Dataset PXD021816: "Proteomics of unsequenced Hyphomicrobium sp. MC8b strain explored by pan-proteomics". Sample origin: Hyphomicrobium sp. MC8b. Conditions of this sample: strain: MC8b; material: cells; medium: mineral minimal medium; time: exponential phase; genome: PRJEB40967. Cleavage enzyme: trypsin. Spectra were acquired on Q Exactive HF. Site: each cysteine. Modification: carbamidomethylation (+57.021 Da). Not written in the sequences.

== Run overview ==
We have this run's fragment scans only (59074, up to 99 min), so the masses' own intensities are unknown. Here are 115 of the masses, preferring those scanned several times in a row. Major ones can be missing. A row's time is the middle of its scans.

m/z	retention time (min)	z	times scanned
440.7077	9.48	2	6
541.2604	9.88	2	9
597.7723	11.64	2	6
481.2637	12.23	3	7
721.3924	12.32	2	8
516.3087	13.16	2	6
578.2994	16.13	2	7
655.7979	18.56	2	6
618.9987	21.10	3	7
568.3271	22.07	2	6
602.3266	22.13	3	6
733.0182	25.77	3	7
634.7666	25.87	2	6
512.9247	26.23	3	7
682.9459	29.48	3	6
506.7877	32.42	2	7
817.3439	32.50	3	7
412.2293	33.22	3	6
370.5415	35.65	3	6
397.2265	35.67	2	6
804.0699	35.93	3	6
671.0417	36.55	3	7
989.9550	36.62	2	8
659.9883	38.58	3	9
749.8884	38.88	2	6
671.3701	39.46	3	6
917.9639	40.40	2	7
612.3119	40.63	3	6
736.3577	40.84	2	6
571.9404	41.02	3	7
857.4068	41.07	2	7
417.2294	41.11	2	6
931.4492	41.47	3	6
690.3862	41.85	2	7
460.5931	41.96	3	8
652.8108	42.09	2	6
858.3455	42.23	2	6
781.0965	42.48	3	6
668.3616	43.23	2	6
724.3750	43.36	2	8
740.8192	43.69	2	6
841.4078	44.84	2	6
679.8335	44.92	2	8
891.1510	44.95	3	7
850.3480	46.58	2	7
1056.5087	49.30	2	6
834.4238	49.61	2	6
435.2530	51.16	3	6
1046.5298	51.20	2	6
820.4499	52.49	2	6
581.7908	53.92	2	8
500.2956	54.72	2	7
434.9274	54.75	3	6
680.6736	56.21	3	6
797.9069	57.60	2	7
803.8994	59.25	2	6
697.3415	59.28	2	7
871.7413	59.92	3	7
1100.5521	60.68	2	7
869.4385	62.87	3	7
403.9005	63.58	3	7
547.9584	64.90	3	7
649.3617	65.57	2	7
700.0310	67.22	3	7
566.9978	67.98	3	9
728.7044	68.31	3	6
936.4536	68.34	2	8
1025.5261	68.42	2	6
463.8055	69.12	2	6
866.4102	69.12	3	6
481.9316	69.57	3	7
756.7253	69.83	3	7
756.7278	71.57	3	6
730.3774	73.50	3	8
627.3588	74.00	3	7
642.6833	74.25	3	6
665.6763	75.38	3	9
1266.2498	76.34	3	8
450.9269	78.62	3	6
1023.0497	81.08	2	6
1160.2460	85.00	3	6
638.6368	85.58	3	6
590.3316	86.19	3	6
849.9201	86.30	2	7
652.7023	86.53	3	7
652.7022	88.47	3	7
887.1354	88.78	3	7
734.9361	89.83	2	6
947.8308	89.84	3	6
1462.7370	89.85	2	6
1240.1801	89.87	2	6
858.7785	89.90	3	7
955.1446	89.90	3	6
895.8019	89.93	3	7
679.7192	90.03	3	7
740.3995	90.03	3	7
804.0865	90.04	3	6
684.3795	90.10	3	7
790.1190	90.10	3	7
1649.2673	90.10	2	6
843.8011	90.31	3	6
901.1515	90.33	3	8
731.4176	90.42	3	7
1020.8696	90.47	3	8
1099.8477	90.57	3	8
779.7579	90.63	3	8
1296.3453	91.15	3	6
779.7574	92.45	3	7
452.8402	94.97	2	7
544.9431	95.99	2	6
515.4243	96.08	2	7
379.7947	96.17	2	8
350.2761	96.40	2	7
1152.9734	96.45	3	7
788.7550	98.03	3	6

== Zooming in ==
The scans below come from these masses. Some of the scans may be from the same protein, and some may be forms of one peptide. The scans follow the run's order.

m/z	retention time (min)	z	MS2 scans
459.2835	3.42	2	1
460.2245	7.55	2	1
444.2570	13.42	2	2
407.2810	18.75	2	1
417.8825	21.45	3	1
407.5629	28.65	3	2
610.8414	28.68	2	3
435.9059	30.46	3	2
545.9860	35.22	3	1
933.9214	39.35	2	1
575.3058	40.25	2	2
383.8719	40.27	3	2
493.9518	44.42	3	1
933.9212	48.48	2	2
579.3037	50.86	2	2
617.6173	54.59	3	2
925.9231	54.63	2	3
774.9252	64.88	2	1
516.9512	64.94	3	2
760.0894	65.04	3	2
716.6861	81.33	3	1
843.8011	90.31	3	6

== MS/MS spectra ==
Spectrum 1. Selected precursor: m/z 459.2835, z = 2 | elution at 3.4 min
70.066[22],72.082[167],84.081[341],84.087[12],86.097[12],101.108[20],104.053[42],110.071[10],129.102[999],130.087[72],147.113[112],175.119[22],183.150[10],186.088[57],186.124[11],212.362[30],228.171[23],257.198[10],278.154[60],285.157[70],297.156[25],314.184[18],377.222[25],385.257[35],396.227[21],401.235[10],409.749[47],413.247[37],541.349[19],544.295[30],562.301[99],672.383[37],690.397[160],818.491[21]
Plausible peptides:
#1 VKKGQVMK, 99%
Peaks accounted for: 129.102 [y(1)-18], 84.081 [imm K-17], 72.082 [imm V], 690.397 [y(6)], 147.113 [y(1)], 562.301 [y(5)], 130.087 [y(1)-17], 285.157 [int(GQV)], 278.154 [y(2)], 409.749 [y(7)^2], 104.053 [imm M], 377.222 [y(3)], 228.171 [b(2)], 818.491 [y(7)], 101.108 [imm K], 541.349 [b(5)], 314.184 [int(KGQ)], 401.235 [y(7)-17^2]

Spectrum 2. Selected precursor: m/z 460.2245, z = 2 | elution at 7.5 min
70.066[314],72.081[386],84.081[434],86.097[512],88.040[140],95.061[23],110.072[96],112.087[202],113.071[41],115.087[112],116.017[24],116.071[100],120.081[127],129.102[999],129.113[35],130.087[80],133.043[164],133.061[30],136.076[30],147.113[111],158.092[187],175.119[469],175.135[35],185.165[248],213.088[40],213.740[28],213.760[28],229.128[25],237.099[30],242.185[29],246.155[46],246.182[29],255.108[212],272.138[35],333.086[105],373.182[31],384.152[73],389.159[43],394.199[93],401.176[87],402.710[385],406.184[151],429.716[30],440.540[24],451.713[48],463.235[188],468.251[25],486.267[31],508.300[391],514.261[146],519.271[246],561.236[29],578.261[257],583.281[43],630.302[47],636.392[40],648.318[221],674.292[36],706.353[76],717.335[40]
Plausible peptides:
#1 DREICAR, 99%
Peaks accounted for: 86.097 [imm L/I], 175.119 [y(1)], 402.710 [y(6)^2], 519.271 [y(4)], 648.318 [y(5)], 255.108 [b(2)-17], 112.087 [imm R-17], 158.092 [y(1)-17], 133.043 [imm C(cam)], 406.184 [y(3)], 514.261 [b(4)], 88.040 [a(1)], 394.199 [y(6)-17^2], 401.176 [b(3)], 384.152 [b(3)-17], 451.713 [precursor-17^2], 630.302 [y(5)-18], 246.155 [y(2)], 389.159 [y(3)-17], 674.292 [b(5)], 129.113 [imm R], 272.138 [b(2)], 486.267 [a(4)], 373.182 [a(3)], 229.128 [y(2)-17]

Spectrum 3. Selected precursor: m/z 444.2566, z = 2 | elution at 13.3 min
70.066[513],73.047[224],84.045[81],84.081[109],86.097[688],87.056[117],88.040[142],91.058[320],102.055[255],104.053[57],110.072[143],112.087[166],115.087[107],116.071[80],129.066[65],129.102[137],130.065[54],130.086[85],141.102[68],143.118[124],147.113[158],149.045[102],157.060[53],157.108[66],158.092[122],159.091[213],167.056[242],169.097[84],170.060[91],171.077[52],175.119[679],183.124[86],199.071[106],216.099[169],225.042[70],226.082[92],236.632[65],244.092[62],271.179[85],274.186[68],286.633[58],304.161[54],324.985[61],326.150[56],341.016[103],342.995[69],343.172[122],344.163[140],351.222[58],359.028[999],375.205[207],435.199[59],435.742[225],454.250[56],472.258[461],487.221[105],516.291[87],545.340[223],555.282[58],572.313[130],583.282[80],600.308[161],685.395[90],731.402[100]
Plausible peptides:
#1 RADGSLIR, 98%
Peaks accounted for: 86.097 [imm L/I], 175.119 [y(1)], 435.742 [precursor-17^2], 545.340 [y(5)], 112.087 [imm R-17], 600.308 [b(6)], 88.040 [imm D], 572.313 [a(6)], 158.092 [y(1)-17], 343.172 [b(3)], 487.221 [b(5)], 731.402 [y(7)], 271.179 [y(2)-17], 583.282 [b(6)-17], 157.108 [y(1)-18], 244.092 [int(ADG)]

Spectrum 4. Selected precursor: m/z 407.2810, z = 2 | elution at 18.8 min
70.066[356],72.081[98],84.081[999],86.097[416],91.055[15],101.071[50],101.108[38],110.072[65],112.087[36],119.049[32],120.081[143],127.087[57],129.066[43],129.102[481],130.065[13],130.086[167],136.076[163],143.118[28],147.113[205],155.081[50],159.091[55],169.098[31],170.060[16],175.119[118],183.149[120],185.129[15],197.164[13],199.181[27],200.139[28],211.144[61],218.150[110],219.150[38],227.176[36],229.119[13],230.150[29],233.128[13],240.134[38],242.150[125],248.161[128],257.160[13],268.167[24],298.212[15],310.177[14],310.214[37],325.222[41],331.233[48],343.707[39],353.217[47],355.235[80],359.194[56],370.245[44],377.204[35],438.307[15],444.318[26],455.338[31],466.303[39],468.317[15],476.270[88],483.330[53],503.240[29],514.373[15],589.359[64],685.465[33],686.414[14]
Plausible peptides:
#1 KGAILLAK, 99%
Peaks accounted for: 84.081 [imm K-17], 129.102 [y(1)-18], 86.097 [imm L/I], 147.113 [y(1)], 130.086 [y(1)-17], 242.150 [int(GAI)], 218.150 [y(2)], 355.235 [int(GAIL)], 483.330 [b(5)], 331.233 [y(3)], 353.217 [b(4)-17], 370.245 [b(4)], 325.222 [b(7)-18^2], 466.303 [b(5)-17], 101.108 [a(1)], 240.134 [b(3)-17], 685.465 [y(7)], 169.098 [b(2)-17], 200.139 [y(2)-18], 444.318 [y(4)], 298.212 [int(AIL)], 257.160 [b(3)]

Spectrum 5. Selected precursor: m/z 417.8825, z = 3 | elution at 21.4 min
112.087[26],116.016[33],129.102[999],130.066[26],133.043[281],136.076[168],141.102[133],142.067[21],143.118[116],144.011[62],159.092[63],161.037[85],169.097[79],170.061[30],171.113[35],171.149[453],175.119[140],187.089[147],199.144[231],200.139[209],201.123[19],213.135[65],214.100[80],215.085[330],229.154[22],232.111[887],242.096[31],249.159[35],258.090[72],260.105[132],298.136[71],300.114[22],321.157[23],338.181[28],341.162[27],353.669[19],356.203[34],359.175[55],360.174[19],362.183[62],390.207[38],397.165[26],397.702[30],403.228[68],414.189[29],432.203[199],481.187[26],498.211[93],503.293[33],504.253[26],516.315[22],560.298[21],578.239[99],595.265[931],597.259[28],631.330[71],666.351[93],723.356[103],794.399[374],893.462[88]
Plausible peptides:
#1 CVVVAKPCRY, 99%
Peaks accounted for: 595.265 [y(4)], 232.111 [a(2)], 171.149 [int(VV-28)], 794.399 [y(6)], 133.043 [a(1)], 199.144 [int(VV)], 200.139 [int(AK)], 136.076 [imm Y], 260.105 [b(2)], 143.118 [int(VA-28)], 723.356 [y(5)], 578.239 [y(4)-17], 498.211 [y(3)], 893.462 [y(7)], 258.090 [int(PC)], 298.136 [y(4)^2], 362.183 [y(5)^2], 359.175 [b(3)], 171.113 [int(VA)], 242.096 [b(2)-18], 397.702 [y(6)^2], 414.189 [int(PCR)], 338.181 [y(2)], 341.162 [b(3)-18], 112.087 [imm R-17], 481.187 [y(3)-17], 321.157 [y(2)-17], 353.669 [y(5)-17^2]

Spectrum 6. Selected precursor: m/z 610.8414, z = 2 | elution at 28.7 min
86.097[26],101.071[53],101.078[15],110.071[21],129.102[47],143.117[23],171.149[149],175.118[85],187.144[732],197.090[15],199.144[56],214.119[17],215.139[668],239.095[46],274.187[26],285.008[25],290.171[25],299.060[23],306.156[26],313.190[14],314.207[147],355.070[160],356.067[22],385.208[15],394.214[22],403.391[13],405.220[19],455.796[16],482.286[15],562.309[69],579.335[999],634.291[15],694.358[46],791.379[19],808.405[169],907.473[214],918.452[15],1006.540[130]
Plausible peptides:
#1 TLVVNDPAHVR, 99%
Peaks accounted for: 579.335 [y(5)], 187.144 [a(2)], 215.139 [b(2)], 907.473 [y(8)], 808.405 [y(7)], 171.149 [int(VV-28)], 314.207 [b(3)], 1006.540 [y(9)], 175.118 [y(1)], 562.309 [y(5)-17], 199.144 [int(VV)], 694.358 [y(6)], 86.097 [imm L/I], 306.156 [int(PAH)], 274.187 [y(2)], 290.171 [y(5)^2], 110.071 [imm H], 791.379 [y(7)-17], 214.119 [int(VN)], 482.286 [y(4)]

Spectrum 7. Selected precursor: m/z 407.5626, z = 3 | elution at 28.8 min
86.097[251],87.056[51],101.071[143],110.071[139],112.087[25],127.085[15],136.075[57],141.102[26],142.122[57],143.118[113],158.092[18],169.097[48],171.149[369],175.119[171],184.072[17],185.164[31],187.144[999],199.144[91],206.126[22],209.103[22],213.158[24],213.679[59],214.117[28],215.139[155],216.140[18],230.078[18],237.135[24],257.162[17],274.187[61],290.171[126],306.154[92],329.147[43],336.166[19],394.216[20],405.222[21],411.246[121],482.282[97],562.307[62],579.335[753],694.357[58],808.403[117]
The same neutral mass as scan 6, in a different charge state and at about the same time. Shared peaks include scan 6's b(2), y(1), y(2), y(4), y(5), y(5)^2, y(6) and y(7).
Plausible peptides:
#1 TLVVNDPAHVR, 99%
Peaks accounted for: 187.144 [a(2)], 579.335 [y(5)], 171.149 [int(VV-28)], 86.097 [imm L/I], 175.119 [y(1)], 215.139 [b(2)], 110.071 [imm H], 290.171 [y(5)^2], 411.246 [y(3)], 808.403 [y(7)], 482.282 [y(4)], 306.154 [int(PAH)], 199.144 [int(VV)], 562.307 [y(5)-17], 274.187 [y(2)], 694.357 [y(6)], 87.056 [imm N], 169.097 [int(PA)], 329.147 [int(VND)], 185.164 [int(LV-28)], 214.117 [int(VN)], 141.102 [int(PA-28)], 112.087 [imm R-17], 237.135 [int(HV)], 213.158 [int(LV)], 209.103 [int(AH)], 206.126 [y(3)^2], 405.222 [int(PAHV)], 394.216 [y(3)-17], 158.092 [y(1)-17], 230.078 [int(ND)], 216.140 [b(2) M+1], 257.162 [y(2)-17]

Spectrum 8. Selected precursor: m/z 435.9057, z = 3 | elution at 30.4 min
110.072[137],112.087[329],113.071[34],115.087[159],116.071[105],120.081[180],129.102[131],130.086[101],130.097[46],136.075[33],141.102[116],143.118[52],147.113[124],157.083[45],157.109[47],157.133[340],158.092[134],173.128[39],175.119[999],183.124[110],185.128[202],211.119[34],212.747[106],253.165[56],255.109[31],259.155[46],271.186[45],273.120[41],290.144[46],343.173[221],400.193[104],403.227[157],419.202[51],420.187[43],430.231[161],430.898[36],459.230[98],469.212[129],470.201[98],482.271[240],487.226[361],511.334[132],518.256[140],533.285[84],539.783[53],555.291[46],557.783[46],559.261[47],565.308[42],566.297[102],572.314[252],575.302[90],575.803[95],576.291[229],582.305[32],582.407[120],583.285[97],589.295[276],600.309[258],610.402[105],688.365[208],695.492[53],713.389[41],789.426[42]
Compared with scan 3, the neutral mass is about 418.20 Da heavier. Shared peaks include that scan's b(3), b(5), b(6) and y(1).
Plausible peptides:
#1 RADGSLIRFDR, 99%
Peaks accounted for: 175.119 [y(1)], 487.226 [b(5)], 112.087 [imm R-17], 600.309 [b(6)], 572.314 [a(6)], 482.271 [y(8)^2], 576.291 [y(4)-17], 343.173 [b(3)], 120.081 [imm F], 430.231 [precursor-17^3], 158.092 [y(1)-17], 469.212 [b(5)-18], 400.193 [b(4)], 566.297 [b(10)^2], 470.201 [b(5)-17], 459.230 [a(5)], 583.285 [b(6)-17], 575.803 [y(10)^2 M+1], 575.302 [y(10)^2], 539.783 [y(9)^2], 419.202 [y(3)-18], 157.109 [y(1)-18], 290.144 [y(2)], 557.783 [b(10)-17^2], 420.187 [y(3)-17], 713.389 [b(7)], 273.120 [y(2)-17], 211.119 [b(2)-17], 582.305 [b(6)-18]

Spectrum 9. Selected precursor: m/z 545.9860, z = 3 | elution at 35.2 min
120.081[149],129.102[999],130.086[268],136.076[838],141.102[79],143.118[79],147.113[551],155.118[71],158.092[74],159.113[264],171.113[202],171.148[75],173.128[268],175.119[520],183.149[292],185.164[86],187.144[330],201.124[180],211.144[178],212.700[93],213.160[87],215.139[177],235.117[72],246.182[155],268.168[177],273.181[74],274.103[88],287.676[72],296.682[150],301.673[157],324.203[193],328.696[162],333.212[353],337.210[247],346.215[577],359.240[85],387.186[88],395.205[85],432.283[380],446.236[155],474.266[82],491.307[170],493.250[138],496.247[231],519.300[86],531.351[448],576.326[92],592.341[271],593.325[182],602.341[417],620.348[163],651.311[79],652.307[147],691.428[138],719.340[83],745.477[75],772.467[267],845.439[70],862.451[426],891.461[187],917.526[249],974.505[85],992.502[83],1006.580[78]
Plausible peptides:
#1 RKYATVGDTIVVSVK, 99%
Peaks accounted for: 129.102 [y(1)-18], 136.076 [imm Y], 147.113 [y(1)], 531.351 [y(5)], 602.341 [b(5)-18], 432.283 [y(4)], 333.212 [y(3)], 130.086 [y(1)-17], 917.526 [y(9)], 891.461 [b(8)], 491.307 [a(4)], 620.348 [b(5)], 301.673 [b(5)-18^2], 246.182 [y(2)], 446.236 [b(8)^2], 274.103 [int(GDT)], 387.186 [int(GDTI)], 519.300 [b(4)], 974.505 [b(9)-18], 992.502 [b(9)], 745.477 [y(7)]

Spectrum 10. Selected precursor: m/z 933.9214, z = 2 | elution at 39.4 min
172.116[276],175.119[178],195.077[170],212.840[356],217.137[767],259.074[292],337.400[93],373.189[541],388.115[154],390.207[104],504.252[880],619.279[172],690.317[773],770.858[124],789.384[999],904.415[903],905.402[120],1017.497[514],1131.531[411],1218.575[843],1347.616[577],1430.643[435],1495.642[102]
Plausible peptides:
#1 MIQM(ox)ESNLDVADNSGAR, 99%
Peaks accounted for: 789.384 [y(8)], 904.415 [y(9)], 504.252 [y(5)], 1218.575 [y(12)], 690.317 [y(7)], 217.137 [a(2)], 1347.616 [y(13)], 373.189 [b(3)], 1017.497 [y(10)], 1430.643 [y(14)-64], 1131.531 [y(11)], 175.119 [y(1)], 619.279 [y(6)], 390.207 [y(4)]

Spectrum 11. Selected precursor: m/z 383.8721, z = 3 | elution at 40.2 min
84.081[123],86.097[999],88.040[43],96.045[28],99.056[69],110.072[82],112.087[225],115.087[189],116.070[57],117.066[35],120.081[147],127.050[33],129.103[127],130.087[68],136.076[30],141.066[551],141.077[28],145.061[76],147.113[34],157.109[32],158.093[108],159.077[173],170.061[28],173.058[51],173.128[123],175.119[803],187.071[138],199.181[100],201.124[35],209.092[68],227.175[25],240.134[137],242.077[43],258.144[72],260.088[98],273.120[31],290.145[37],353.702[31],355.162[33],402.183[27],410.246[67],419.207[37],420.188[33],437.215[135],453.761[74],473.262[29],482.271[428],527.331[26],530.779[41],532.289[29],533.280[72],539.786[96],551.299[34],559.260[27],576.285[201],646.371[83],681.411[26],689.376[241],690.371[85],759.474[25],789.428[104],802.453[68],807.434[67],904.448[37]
Against scan 8, this peptide measures about 156.10 Da lighter. The peaks in common include scan 8's y(1), y(2), y(8)^2 and y(9)^2. Shifted by that mass: scan 8's b(3) to 187.071 (b(2) here).
Plausible peptides:
#1 ADGSLIRFDR, 99%
Peaks accounted for: 86.097 [imm L/I], 175.119 [y(1)], 482.271 [y(8)^2], 689.376 [y(5)-17], 112.087 [imm R-17], 576.285 [y(4)-17], 159.077 [a(2)], 120.081 [imm F], 187.071 [b(2)], 240.134 [int(GSL-18)], 437.215 [y(3)], 173.128 [int(SL-28)], 158.093 [y(1)-17], 199.181 [int(LI-28)], 260.088 [int(DGS)], 539.786 [y(9)^2], 145.061 [int(GS)], 453.761 [y(7)^2], 258.144 [int(GSL)], 802.453 [y(6)-17], 410.246 [y(6)^2], 88.040 [imm D], 242.077 [int(DGS-18)], 530.779 [y(9)-18^2], 290.145 [y(2)], 419.207 [y(3)-18], 117.066 [int(GS-28)], 201.124 [int(SL)], 127.050 [int(GS-18)], 420.188 [y(3)-17], 157.109 [y(1)-18], 273.120 [y(2)-17], 353.702 [y(5)^2], 532.289 [int(IRFD)], 473.262 [y(8)-18^2], 227.175 [int(LI)]

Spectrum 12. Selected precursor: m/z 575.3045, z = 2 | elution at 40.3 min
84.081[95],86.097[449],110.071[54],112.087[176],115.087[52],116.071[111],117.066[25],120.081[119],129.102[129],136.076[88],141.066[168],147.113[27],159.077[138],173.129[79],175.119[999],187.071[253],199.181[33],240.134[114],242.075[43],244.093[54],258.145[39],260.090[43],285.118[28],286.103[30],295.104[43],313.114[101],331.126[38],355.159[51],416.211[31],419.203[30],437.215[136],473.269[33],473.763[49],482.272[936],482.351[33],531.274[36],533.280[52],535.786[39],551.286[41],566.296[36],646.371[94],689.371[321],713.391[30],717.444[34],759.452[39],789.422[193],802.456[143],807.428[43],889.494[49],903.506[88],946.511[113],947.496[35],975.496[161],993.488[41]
The same neutral mass as scan 11, in a different charge state and at about the same time. Recurring here: scan 11's b(2), y(1), y(3) and y(8)^2.
Plausible peptides:
#1 ADGSLIRFDR, 95%
Peaks accounted for: 175.119 [y(1)], 482.272 [y(8)^2], 86.097 [imm L/I], 689.371 [y(5)-17], 187.071 [b(2)], 112.087 [imm R-17], 975.496 [b(9)], 802.456 [y(6)-17], 159.077 [a(2)], 437.215 [y(3)], 120.081 [imm F], 240.134 [int(GSL-18)], 946.511 [y(8)-17], 313.114 [b(4)-18], 244.093 [b(3)], 889.494 [y(7)-17], 473.763 [y(8)-17^2], 260.090 [int(DGS)], 242.075 [int(DGS-18)], 258.145 [int(GSL)], 331.126 [b(4)], 531.274 [y(9)-17^2], 566.296 [precursor-18^2], 947.496 [a(9)], 473.269 [y(8)-18^2], 419.203 [y(3)-18], 713.391 [b(7)]

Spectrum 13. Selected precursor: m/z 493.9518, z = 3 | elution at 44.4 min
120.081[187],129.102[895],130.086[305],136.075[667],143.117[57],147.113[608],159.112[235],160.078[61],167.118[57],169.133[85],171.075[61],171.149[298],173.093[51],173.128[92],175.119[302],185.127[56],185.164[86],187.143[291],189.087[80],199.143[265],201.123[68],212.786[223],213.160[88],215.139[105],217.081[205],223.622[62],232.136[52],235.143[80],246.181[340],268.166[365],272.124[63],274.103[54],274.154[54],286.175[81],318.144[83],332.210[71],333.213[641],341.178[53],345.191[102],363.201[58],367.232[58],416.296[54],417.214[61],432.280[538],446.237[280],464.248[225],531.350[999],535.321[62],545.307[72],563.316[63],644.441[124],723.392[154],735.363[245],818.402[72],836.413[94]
Against scan 9, this peptide measures about 156.10 Da lighter. Shared peaks include that scan's y(1), y(2), y(3), y(4) and y(5). Shifted by that mass: that scan's b(4) to 363.201 (b(3) here), b(5) to 464.248 (b(4) here), b(8) to 735.363 (b(7) here), b(9) to 836.413 (b(8) here).
Plausible peptides:
#1 KYATVGDTIVVSVK, 99%
Peaks accounted for: 531.350 [y(5)], 129.102 [y(1)-18], 136.075 [imm Y], 333.213 [y(3)], 147.113 [y(1)], 432.280 [y(4)], 268.166 [int(VVS-18)], 246.181 [y(2)], 130.086 [y(1)-17], 171.149 [int(VV-28)], 187.143 [int(TI-28)], 446.237 [b(4)-18], 199.143 [int(VV)], 735.363 [b(7)], 464.248 [b(4)], 217.081 [int(DT)], 644.441 [y(6)], 215.139 [int(TI)], 345.191 [b(3)-18], 836.413 [b(8)], 173.128 [int(TV-28)], 213.160 [int(IV)], 185.164 [int(IV-28)], 286.175 [int(VVS)], 189.087 [int(DT-28)], 818.402 [b(8)-18], 545.307 [b(5)-18], 201.123 [int(TV)], 563.316 [b(5)], 272.124 [int(VGD)], 535.321 [a(5)], 223.622 [b(4)-18^2], 363.201 [b(3)], 274.103 [int(GDT)], 274.154 [b(2)-18], 173.093 [int(AT)]

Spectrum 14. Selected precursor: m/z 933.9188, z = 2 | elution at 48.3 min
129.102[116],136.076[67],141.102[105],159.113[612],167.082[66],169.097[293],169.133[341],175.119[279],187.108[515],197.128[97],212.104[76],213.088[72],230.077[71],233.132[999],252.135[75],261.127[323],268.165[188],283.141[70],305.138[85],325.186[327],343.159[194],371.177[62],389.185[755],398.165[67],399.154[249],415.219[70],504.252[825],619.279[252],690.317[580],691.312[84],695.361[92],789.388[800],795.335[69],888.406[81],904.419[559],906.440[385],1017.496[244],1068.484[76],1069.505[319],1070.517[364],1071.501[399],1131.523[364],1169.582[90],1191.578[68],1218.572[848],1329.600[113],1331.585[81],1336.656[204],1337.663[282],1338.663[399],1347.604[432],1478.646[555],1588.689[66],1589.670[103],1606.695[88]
The same precursor as scan 10, but 9 min later. A modification may sit on another residue here, which would move the fragments between the two sites. Recurring here: that scan's y(5), y(6), y(7), y(8), y(9), y(10), y(12) and y(13).
Plausible peptides:
#1 M(ox)IQMESNLDVADNSGAR, 99%
Peaks accounted for: 233.132 [a(2)], 1218.572 [y(12)], 504.252 [y(5)], 789.388 [y(8)], 389.185 [b(3)], 690.317 [y(7)], 904.419 [y(9)], 1478.646 [y(14)], 1347.604 [y(13)], 325.186 [b(3)-64], 261.127 [b(2)], 175.119 [y(1)], 619.279 [y(6)], 1017.496 [y(10)], 343.159 [int(NLD)], 1329.600 [y(13)-18], 197.128 [b(2)-64], 230.077 [int(DN)], 1588.689 [y(15)-18], 371.177 [b(3)-18]

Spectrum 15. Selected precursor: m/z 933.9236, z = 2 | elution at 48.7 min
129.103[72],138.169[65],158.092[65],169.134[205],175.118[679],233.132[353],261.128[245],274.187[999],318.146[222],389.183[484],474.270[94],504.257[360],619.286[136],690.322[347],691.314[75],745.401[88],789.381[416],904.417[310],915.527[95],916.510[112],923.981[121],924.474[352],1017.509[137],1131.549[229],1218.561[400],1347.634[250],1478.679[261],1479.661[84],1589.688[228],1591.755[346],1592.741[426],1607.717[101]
Same precursor as scan 10, but 9 min later. A modification may sit on another residue here, which would move the fragments between the two sites. Shared peaks include that scan's y(6), y(7), y(8), y(9), y(10), y(11), y(12) and y(13).
Plausible peptides:
#1 M(ox)IQMESNLDVADNSGAR, 99%
Peaks accounted for: 175.118 [y(1)], 389.183 [b(3)], 789.381 [y(8)], 1218.561 [y(12)], 504.257 [y(5)], 233.132 [a(2)], 690.322 [y(7)], 904.417 [y(9)], 1478.679 [y(14)], 1347.634 [y(13)], 261.128 [b(2)], 1131.549 [y(11)], 1589.688 [y(15)-17], 1017.509 [y(10)], 619.286 [y(6)], 158.092 [y(1)-17]

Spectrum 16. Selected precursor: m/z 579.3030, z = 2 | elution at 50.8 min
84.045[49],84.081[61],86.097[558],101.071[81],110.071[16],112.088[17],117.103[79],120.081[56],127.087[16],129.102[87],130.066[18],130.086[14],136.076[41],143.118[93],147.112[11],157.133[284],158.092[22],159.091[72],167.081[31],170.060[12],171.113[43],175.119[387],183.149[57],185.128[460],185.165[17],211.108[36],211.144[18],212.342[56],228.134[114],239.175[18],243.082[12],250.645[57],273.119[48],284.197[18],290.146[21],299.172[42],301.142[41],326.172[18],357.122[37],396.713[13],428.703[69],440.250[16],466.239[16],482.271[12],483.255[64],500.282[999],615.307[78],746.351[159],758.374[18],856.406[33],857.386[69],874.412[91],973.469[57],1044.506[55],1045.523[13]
Plausible peptides:
#1 IAVQMDPIDR, 99%
Peaks accounted for: 500.282 [y(4)], 86.097 [imm L/I], 185.128 [b(2)], 175.119 [y(1)], 157.133 [a(2)], 746.351 [y(6)], 228.134 [int(VQ)], 143.118 [int(AV-28)], 874.412 [y(7)], 101.071 [imm Q], 615.307 [y(5)], 428.703 [y(7)-18^2], 857.386 [y(7)-17], 483.255 [y(4)-17], 183.149 [int(PI-28)], 973.469 [y(8)], 1044.506 [y(9)], 84.045 [imm Q-17], 273.119 [y(2)-17], 171.113 [int(AV)], 299.172 [int(AVQ)], 856.406 [y(7)-18], 158.092 [y(1)-17], 290.146 [y(2)], 211.144 [int(PI)], 284.197 [b(3)], 326.172 [int(DPI)], 112.088 [imm R-17], 482.271 [y(4)-18]

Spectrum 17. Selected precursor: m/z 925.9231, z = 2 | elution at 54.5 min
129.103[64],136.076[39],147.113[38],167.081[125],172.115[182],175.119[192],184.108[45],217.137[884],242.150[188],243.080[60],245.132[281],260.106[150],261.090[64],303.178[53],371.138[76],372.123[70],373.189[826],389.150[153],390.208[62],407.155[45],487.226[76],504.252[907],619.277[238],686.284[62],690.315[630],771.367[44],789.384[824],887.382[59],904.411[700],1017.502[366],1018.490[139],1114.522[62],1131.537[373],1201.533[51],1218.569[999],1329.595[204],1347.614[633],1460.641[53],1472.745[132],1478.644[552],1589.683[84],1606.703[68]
Against scan 14, the neutral mass is about 15.99 Da lighter. The peaks in common include scan 14's y(5), y(6), y(7), y(8), y(9), y(10), y(12) and y(14). Moved by the same mass: scan 14's b(2) to 245.132, b(3) to 373.189.
Plausible peptides:
#1 MIQMESNLDVADNSGAR, 99%
Peaks accounted for: 1218.569 [y(12)], 504.252 [y(5)], 217.137 [a(2)], 373.189 [b(3)], 789.384 [y(8)], 904.411 [y(9)], 690.315 [y(7)], 1478.644 [y(14)], 1131.537 [y(11)], 1017.502 [y(10)], 245.132 [b(2)], 619.277 [y(6)], 1329.595 [b(12)-18], 175.119 [y(1)], 242.150 [int(IQ)], 389.150 [int(QME)], 260.106 [int(QM)], 1589.683 [y(15)-17], 371.138 [int(QME-18)], 487.226 [y(5)-17], 1606.703 [y(15)], 261.090 [int(ME)], 390.208 [y(4)], 1114.522 [y(11)-17], 243.080 [int(ME-18)], 887.382 [y(9)-17], 303.178 [y(3)], 1460.641 [y(14)-18], 1201.533 [y(12)-17], 771.367 [y(8)-18]

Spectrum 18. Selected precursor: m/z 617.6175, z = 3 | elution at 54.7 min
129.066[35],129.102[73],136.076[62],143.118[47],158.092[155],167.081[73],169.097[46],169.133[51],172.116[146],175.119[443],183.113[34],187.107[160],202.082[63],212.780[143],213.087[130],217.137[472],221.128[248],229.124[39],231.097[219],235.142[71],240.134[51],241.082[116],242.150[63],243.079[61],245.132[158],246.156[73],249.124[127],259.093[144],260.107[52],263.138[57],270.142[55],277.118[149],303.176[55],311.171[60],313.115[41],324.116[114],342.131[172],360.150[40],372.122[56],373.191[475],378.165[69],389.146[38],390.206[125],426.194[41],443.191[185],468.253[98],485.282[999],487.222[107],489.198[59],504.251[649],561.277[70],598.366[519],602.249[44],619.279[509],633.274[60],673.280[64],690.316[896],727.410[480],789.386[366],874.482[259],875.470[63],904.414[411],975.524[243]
Same neutral mass as scan 17, in a different charge state and at about the same time. The peaks in common include that scan's y(1), y(3), y(4), y(5), y(6), y(7), y(8) and y(9).
Plausible peptides:
#1 MIQMESNLDVADNSGAR, 99%
Peaks accounted for: 690.316 [y(7)], 504.251 [y(5)], 619.279 [y(6)], 373.191 [b(3)], 217.137 [a(2)], 175.119 [y(1)], 904.414 [y(9)], 789.386 [y(8)], 245.132 [b(2)], 158.092 [y(1)-17], 390.206 [y(4)], 487.222 [y(5)-17], 246.156 [y(2)], 202.082 [int(SN)], 242.150 [int(IQ)], 633.274 [b(5)], 303.176 [y(3)], 260.107 [int(QM)], 602.249 [y(6)-17], 389.146 [int(QME)], 129.066 [int(GA)]

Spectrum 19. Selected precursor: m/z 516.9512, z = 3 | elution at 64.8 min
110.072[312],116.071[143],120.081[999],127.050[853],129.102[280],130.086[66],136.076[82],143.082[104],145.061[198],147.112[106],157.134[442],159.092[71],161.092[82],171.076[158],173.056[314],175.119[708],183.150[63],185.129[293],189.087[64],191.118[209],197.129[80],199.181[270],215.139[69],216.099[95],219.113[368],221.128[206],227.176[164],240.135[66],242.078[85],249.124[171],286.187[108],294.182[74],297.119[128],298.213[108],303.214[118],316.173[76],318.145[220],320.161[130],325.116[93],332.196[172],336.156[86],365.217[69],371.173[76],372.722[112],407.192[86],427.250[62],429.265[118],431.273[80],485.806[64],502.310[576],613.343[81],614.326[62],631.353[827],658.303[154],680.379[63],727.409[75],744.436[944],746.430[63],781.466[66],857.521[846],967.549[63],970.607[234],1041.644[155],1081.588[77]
Plausible peptides:
#1 GDSTFAILLEAQKR, 99%
Peaks accounted for: 120.081 [imm F], 744.436 [y(6)], 857.521 [y(7)], 631.353 [y(5)], 175.119 [y(1)], 502.310 [y(4)], 157.134 [int(AI-28)], 219.113 [int(FA)], 173.056 [b(2)], 185.129 [int(AI)], 199.181 [int(IL-28)], 970.607 [y(8)], 318.145 [int(STF-18)], 191.118 [int(FA-28)], 221.128 [int(TF-28)], 145.061 [a(2)], 332.196 [int(FAI)], 249.124 [int(TF)], 227.176 [int(IL)], 171.076 [int(ST-18)], 1041.644 [y(9)], 320.161 [int(TFA)], 303.214 [y(2)], 429.265 [y(7)^2], 372.722 [y(6)^2], 298.213 [int(AIL)], 286.187 [y(2)-17], 407.192 [int(STFA)], 336.156 [int(STF)], 242.078 [b(3)-18], 161.092 [int(ST-28)], 613.343 [y(5)-18], 431.273 [y(3)], 727.409 [y(6)-17], 189.087 [int(ST)], 485.806 [y(8)^2], 680.379 [y(12)-17^2], 614.326 [y(5)-17]

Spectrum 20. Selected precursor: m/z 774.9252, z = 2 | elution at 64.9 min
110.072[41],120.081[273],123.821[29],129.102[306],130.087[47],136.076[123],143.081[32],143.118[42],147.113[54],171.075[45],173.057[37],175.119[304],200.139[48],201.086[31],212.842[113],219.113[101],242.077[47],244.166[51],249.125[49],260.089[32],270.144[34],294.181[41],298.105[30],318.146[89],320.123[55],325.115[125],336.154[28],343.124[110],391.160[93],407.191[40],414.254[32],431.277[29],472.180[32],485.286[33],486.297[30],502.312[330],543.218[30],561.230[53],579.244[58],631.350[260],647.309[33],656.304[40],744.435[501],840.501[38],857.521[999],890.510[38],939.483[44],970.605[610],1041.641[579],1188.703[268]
The same neutral mass as scan 19, at another charge and at about the same time. Recurring here: that scan's y(1), y(3), y(4), y(5), y(6), y(7), y(8) and y(9).
Plausible peptides:
#1 GDSTFAILLEAQKR, 99%
Peaks accounted for: 857.521 [y(7)], 970.605 [y(8)], 1041.641 [y(9)], 744.435 [y(6)], 502.312 [y(4)], 175.119 [y(1)], 120.081 [imm F], 1188.703 [y(10)], 631.350 [y(5)], 343.124 [b(4)-18], 219.113 [int(FA)], 318.146 [int(STF-18)], 579.244 [b(6)], 561.230 [b(6)-18], 249.125 [int(TF)], 242.077 [b(3)-18], 407.191 [int(STFA)], 840.501 [y(7)-17], 173.057 [b(2)], 485.286 [y(4)-17], 260.089 [b(3)], 414.254 [y(3)-17], 201.086 [int(EA)], 431.277 [y(3)], 336.154 [int(STF)]

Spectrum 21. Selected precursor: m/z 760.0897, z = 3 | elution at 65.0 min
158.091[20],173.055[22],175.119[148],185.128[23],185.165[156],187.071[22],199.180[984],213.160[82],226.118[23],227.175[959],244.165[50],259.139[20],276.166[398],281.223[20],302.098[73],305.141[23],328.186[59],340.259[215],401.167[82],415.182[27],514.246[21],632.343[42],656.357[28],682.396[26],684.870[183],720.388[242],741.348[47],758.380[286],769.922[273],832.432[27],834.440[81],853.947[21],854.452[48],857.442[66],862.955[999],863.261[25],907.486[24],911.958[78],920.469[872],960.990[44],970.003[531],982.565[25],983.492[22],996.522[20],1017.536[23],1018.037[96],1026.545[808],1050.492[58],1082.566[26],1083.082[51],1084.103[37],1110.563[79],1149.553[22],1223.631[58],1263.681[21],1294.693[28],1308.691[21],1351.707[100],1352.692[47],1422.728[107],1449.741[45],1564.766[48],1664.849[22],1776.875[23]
Plausible peptides:
#1 IILVDGEVAGALNRVPQAGETR, 99%
Peaks accounted for: 862.955 [y(17)^2], 199.180 [a(2)], 227.175 [b(2)], 920.469 [y(18)^2], 1026.545 [y(20)^2], 970.003 [y(19)^2], 276.166 [y(2)], 758.380 [y(7)], 769.922 [y(15)^2], 720.388 [y(14)^2], 340.259 [b(3)], 684.870 [y(13)^2], 185.165 [int(LV-28)], 175.119 [y(1)], 1351.707 [y(13)-17], 1018.037 [y(20)-17^2], 401.167 [int(VDGE)], 213.160 [int(LV)], 834.440 [y(16)^2], 1110.563 [y(10)-17], 911.958 [y(18)-17^2], 302.098 [int(DGE)], 857.442 [y(8)], 328.186 [int(LVD)], 1083.082 [y(21)^2], 741.348 [y(7)-17], 960.990 [y(19)-18^2], 656.357 [y(12)^2], 1294.693 [y(12)-17], 185.128 [int(AL)], 1017.536 [y(20)-18^2], 226.118 [int(PQ)], 173.055 [int(DG)], 187.071 [int(GE)], 853.947 [y(17)-18^2], 158.091 [y(1)-17], 996.522 [y(9)-17], 259.139 [y(2)-17]

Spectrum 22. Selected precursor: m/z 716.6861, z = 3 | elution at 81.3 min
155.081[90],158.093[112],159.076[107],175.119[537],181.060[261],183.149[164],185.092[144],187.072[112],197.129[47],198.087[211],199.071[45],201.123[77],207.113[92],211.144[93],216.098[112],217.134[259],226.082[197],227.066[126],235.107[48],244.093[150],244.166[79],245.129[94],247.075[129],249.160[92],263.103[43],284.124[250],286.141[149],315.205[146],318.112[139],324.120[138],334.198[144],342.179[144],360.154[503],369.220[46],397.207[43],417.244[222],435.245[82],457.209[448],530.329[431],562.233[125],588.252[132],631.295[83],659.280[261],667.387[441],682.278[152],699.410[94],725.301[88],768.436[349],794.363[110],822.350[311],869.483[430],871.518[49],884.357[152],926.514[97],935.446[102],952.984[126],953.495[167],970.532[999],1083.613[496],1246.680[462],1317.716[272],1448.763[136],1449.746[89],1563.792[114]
Plausible peptides:
#1 QDPPFDMAYITTTHLLER, 99%
Peaks accounted for: 970.532 [y(8)], 175.119 [y(1)], 360.154 [int(PFD)], 1083.613 [y(9)], 1246.680 [y(10)], 457.209 [int(DPPF)], 667.387 [y(5)], 530.329 [y(4)], 869.483 [y(7)], 768.436 [y(6)], 1317.716 [y(11)], 217.134 [int(PF-28)], 417.244 [y(3)], 226.082 [b(2)-18], 953.495 [y(8)-17], 682.278 [b(6)-18], 884.357 [b(8)-18], 244.093 [b(2)], 342.179 [int(PPF)], 334.198 [y(5)^2], 318.112 [int(DMA)], 324.120 [b(3)-17], 1448.763 [y(12)], 588.252 [int(PPFDM)], 247.075 [int(DM)], 952.984 [y(16)^2], 227.066 [b(2)-17], 562.233 [int(PFDMA)], 1563.792 [y(13)], 158.093 [y(1)-17], 216.098 [a(2)], 245.129 [int(PF)], 207.113 [int(AY-28)], 725.301 [int(PFDMAY)], 435.245 [y(7)^2], 235.107 [int(AY)], 263.103 [int(FD)]

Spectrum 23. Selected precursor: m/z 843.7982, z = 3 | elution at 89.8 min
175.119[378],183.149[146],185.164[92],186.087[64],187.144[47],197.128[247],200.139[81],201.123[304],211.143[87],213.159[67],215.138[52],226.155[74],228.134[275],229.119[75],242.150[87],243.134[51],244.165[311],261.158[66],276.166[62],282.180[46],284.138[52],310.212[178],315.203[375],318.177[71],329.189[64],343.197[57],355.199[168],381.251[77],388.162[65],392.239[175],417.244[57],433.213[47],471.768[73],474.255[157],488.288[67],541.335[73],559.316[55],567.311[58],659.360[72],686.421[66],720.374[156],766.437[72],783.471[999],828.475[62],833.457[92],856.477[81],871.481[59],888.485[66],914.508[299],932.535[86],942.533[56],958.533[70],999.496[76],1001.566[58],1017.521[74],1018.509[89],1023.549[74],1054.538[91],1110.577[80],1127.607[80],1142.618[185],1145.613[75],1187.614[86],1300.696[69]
Plausible peptides:
#1 NAPEKLFVLDFLDLMPPTLVTR, 90%
Peaks accounted for: 783.471 [y(7)], 175.119 [y(1)], 914.508 [y(8)], 1142.618 [y(10)], 392.239 [y(7)^2], 355.199 [int(PEK)], 856.477 [y(15)-18^2], 1127.607 [b(10)], 1110.577 [b(10)-17], 766.437 [y(7)-17], 318.177 [b(6)-18^2], 686.421 [y(6)], 186.087 [b(2)], 276.166 [y(2)]

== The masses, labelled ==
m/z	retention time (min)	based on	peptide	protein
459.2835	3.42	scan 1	VKKGQVMK	rplN
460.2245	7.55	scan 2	DREICAR	a variant or close relative of gshB
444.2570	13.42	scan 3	RADGSLIR	rplN
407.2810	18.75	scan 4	KGAILLAK	Uncharacterized protein (A0A1I7NPS6)
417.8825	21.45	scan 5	CVVVAKPCRY	Uncharacterized protein (A0A1I7NPS6)
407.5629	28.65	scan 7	TLVVNDPAHVR	gshB
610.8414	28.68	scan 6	TLVVNDPAHVR	gshB
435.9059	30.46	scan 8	RADGSLIRFDR	rplN
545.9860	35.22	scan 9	RKYATVGDTIVVSVK	rplN
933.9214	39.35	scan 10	MIQM(ox)ESNLDVADNSGAR	rplN
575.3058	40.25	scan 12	ADGSLIRFDR	rplN
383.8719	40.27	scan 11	ADGSLIRFDR	rplN
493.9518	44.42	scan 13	KYATVGDTIVVSVK	rplN
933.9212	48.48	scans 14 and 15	M(ox)IQMESNLDVADNSGAR	rplN
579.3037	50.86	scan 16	IAVQMDPIDR	gshB
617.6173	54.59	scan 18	MIQMESNLDVADNSGAR	rplN
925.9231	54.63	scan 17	MIQMESNLDVADNSGAR	rplN
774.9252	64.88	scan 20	GDSTFAILLEAQKR	gshB
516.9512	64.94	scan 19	GDSTFAILLEAQKR	gshB
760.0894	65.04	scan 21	IILVDGEVAGALNRVPQAGETR	gshB
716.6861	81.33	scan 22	QDPPFDMAYITTTHLLER	gshB
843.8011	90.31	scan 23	NAPEKLFVLDFLDLMPPTLVTR	gshB

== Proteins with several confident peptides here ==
- Scans 1, 3, 8, 9, 10, 11, 12, 13, 14, 15, 17 and 18: 7 peptides of Large ribosomal subunit protein uL14 (rplN, A0A1I7NCR9, Hyphomicrobium facile). These scans cover residues 1-17, 30-44, 52-59 and 71-81 of its 122 residues.
- Scans 2, 6, 7, 16, 19, 20, 21, 22 and 23: 7 peptides of Glutathione synthetase (gshB, N0BHE8, Hyphomicrobium denitrificans) or of its close relatives.
- Scans 4 and 5: 2 peptides of Uncharacterized protein (SAMN04488557_2678, A0A1I7NPS6, Hyphomicrobium facile). These scans cover residues 88-105 of its 105 residues.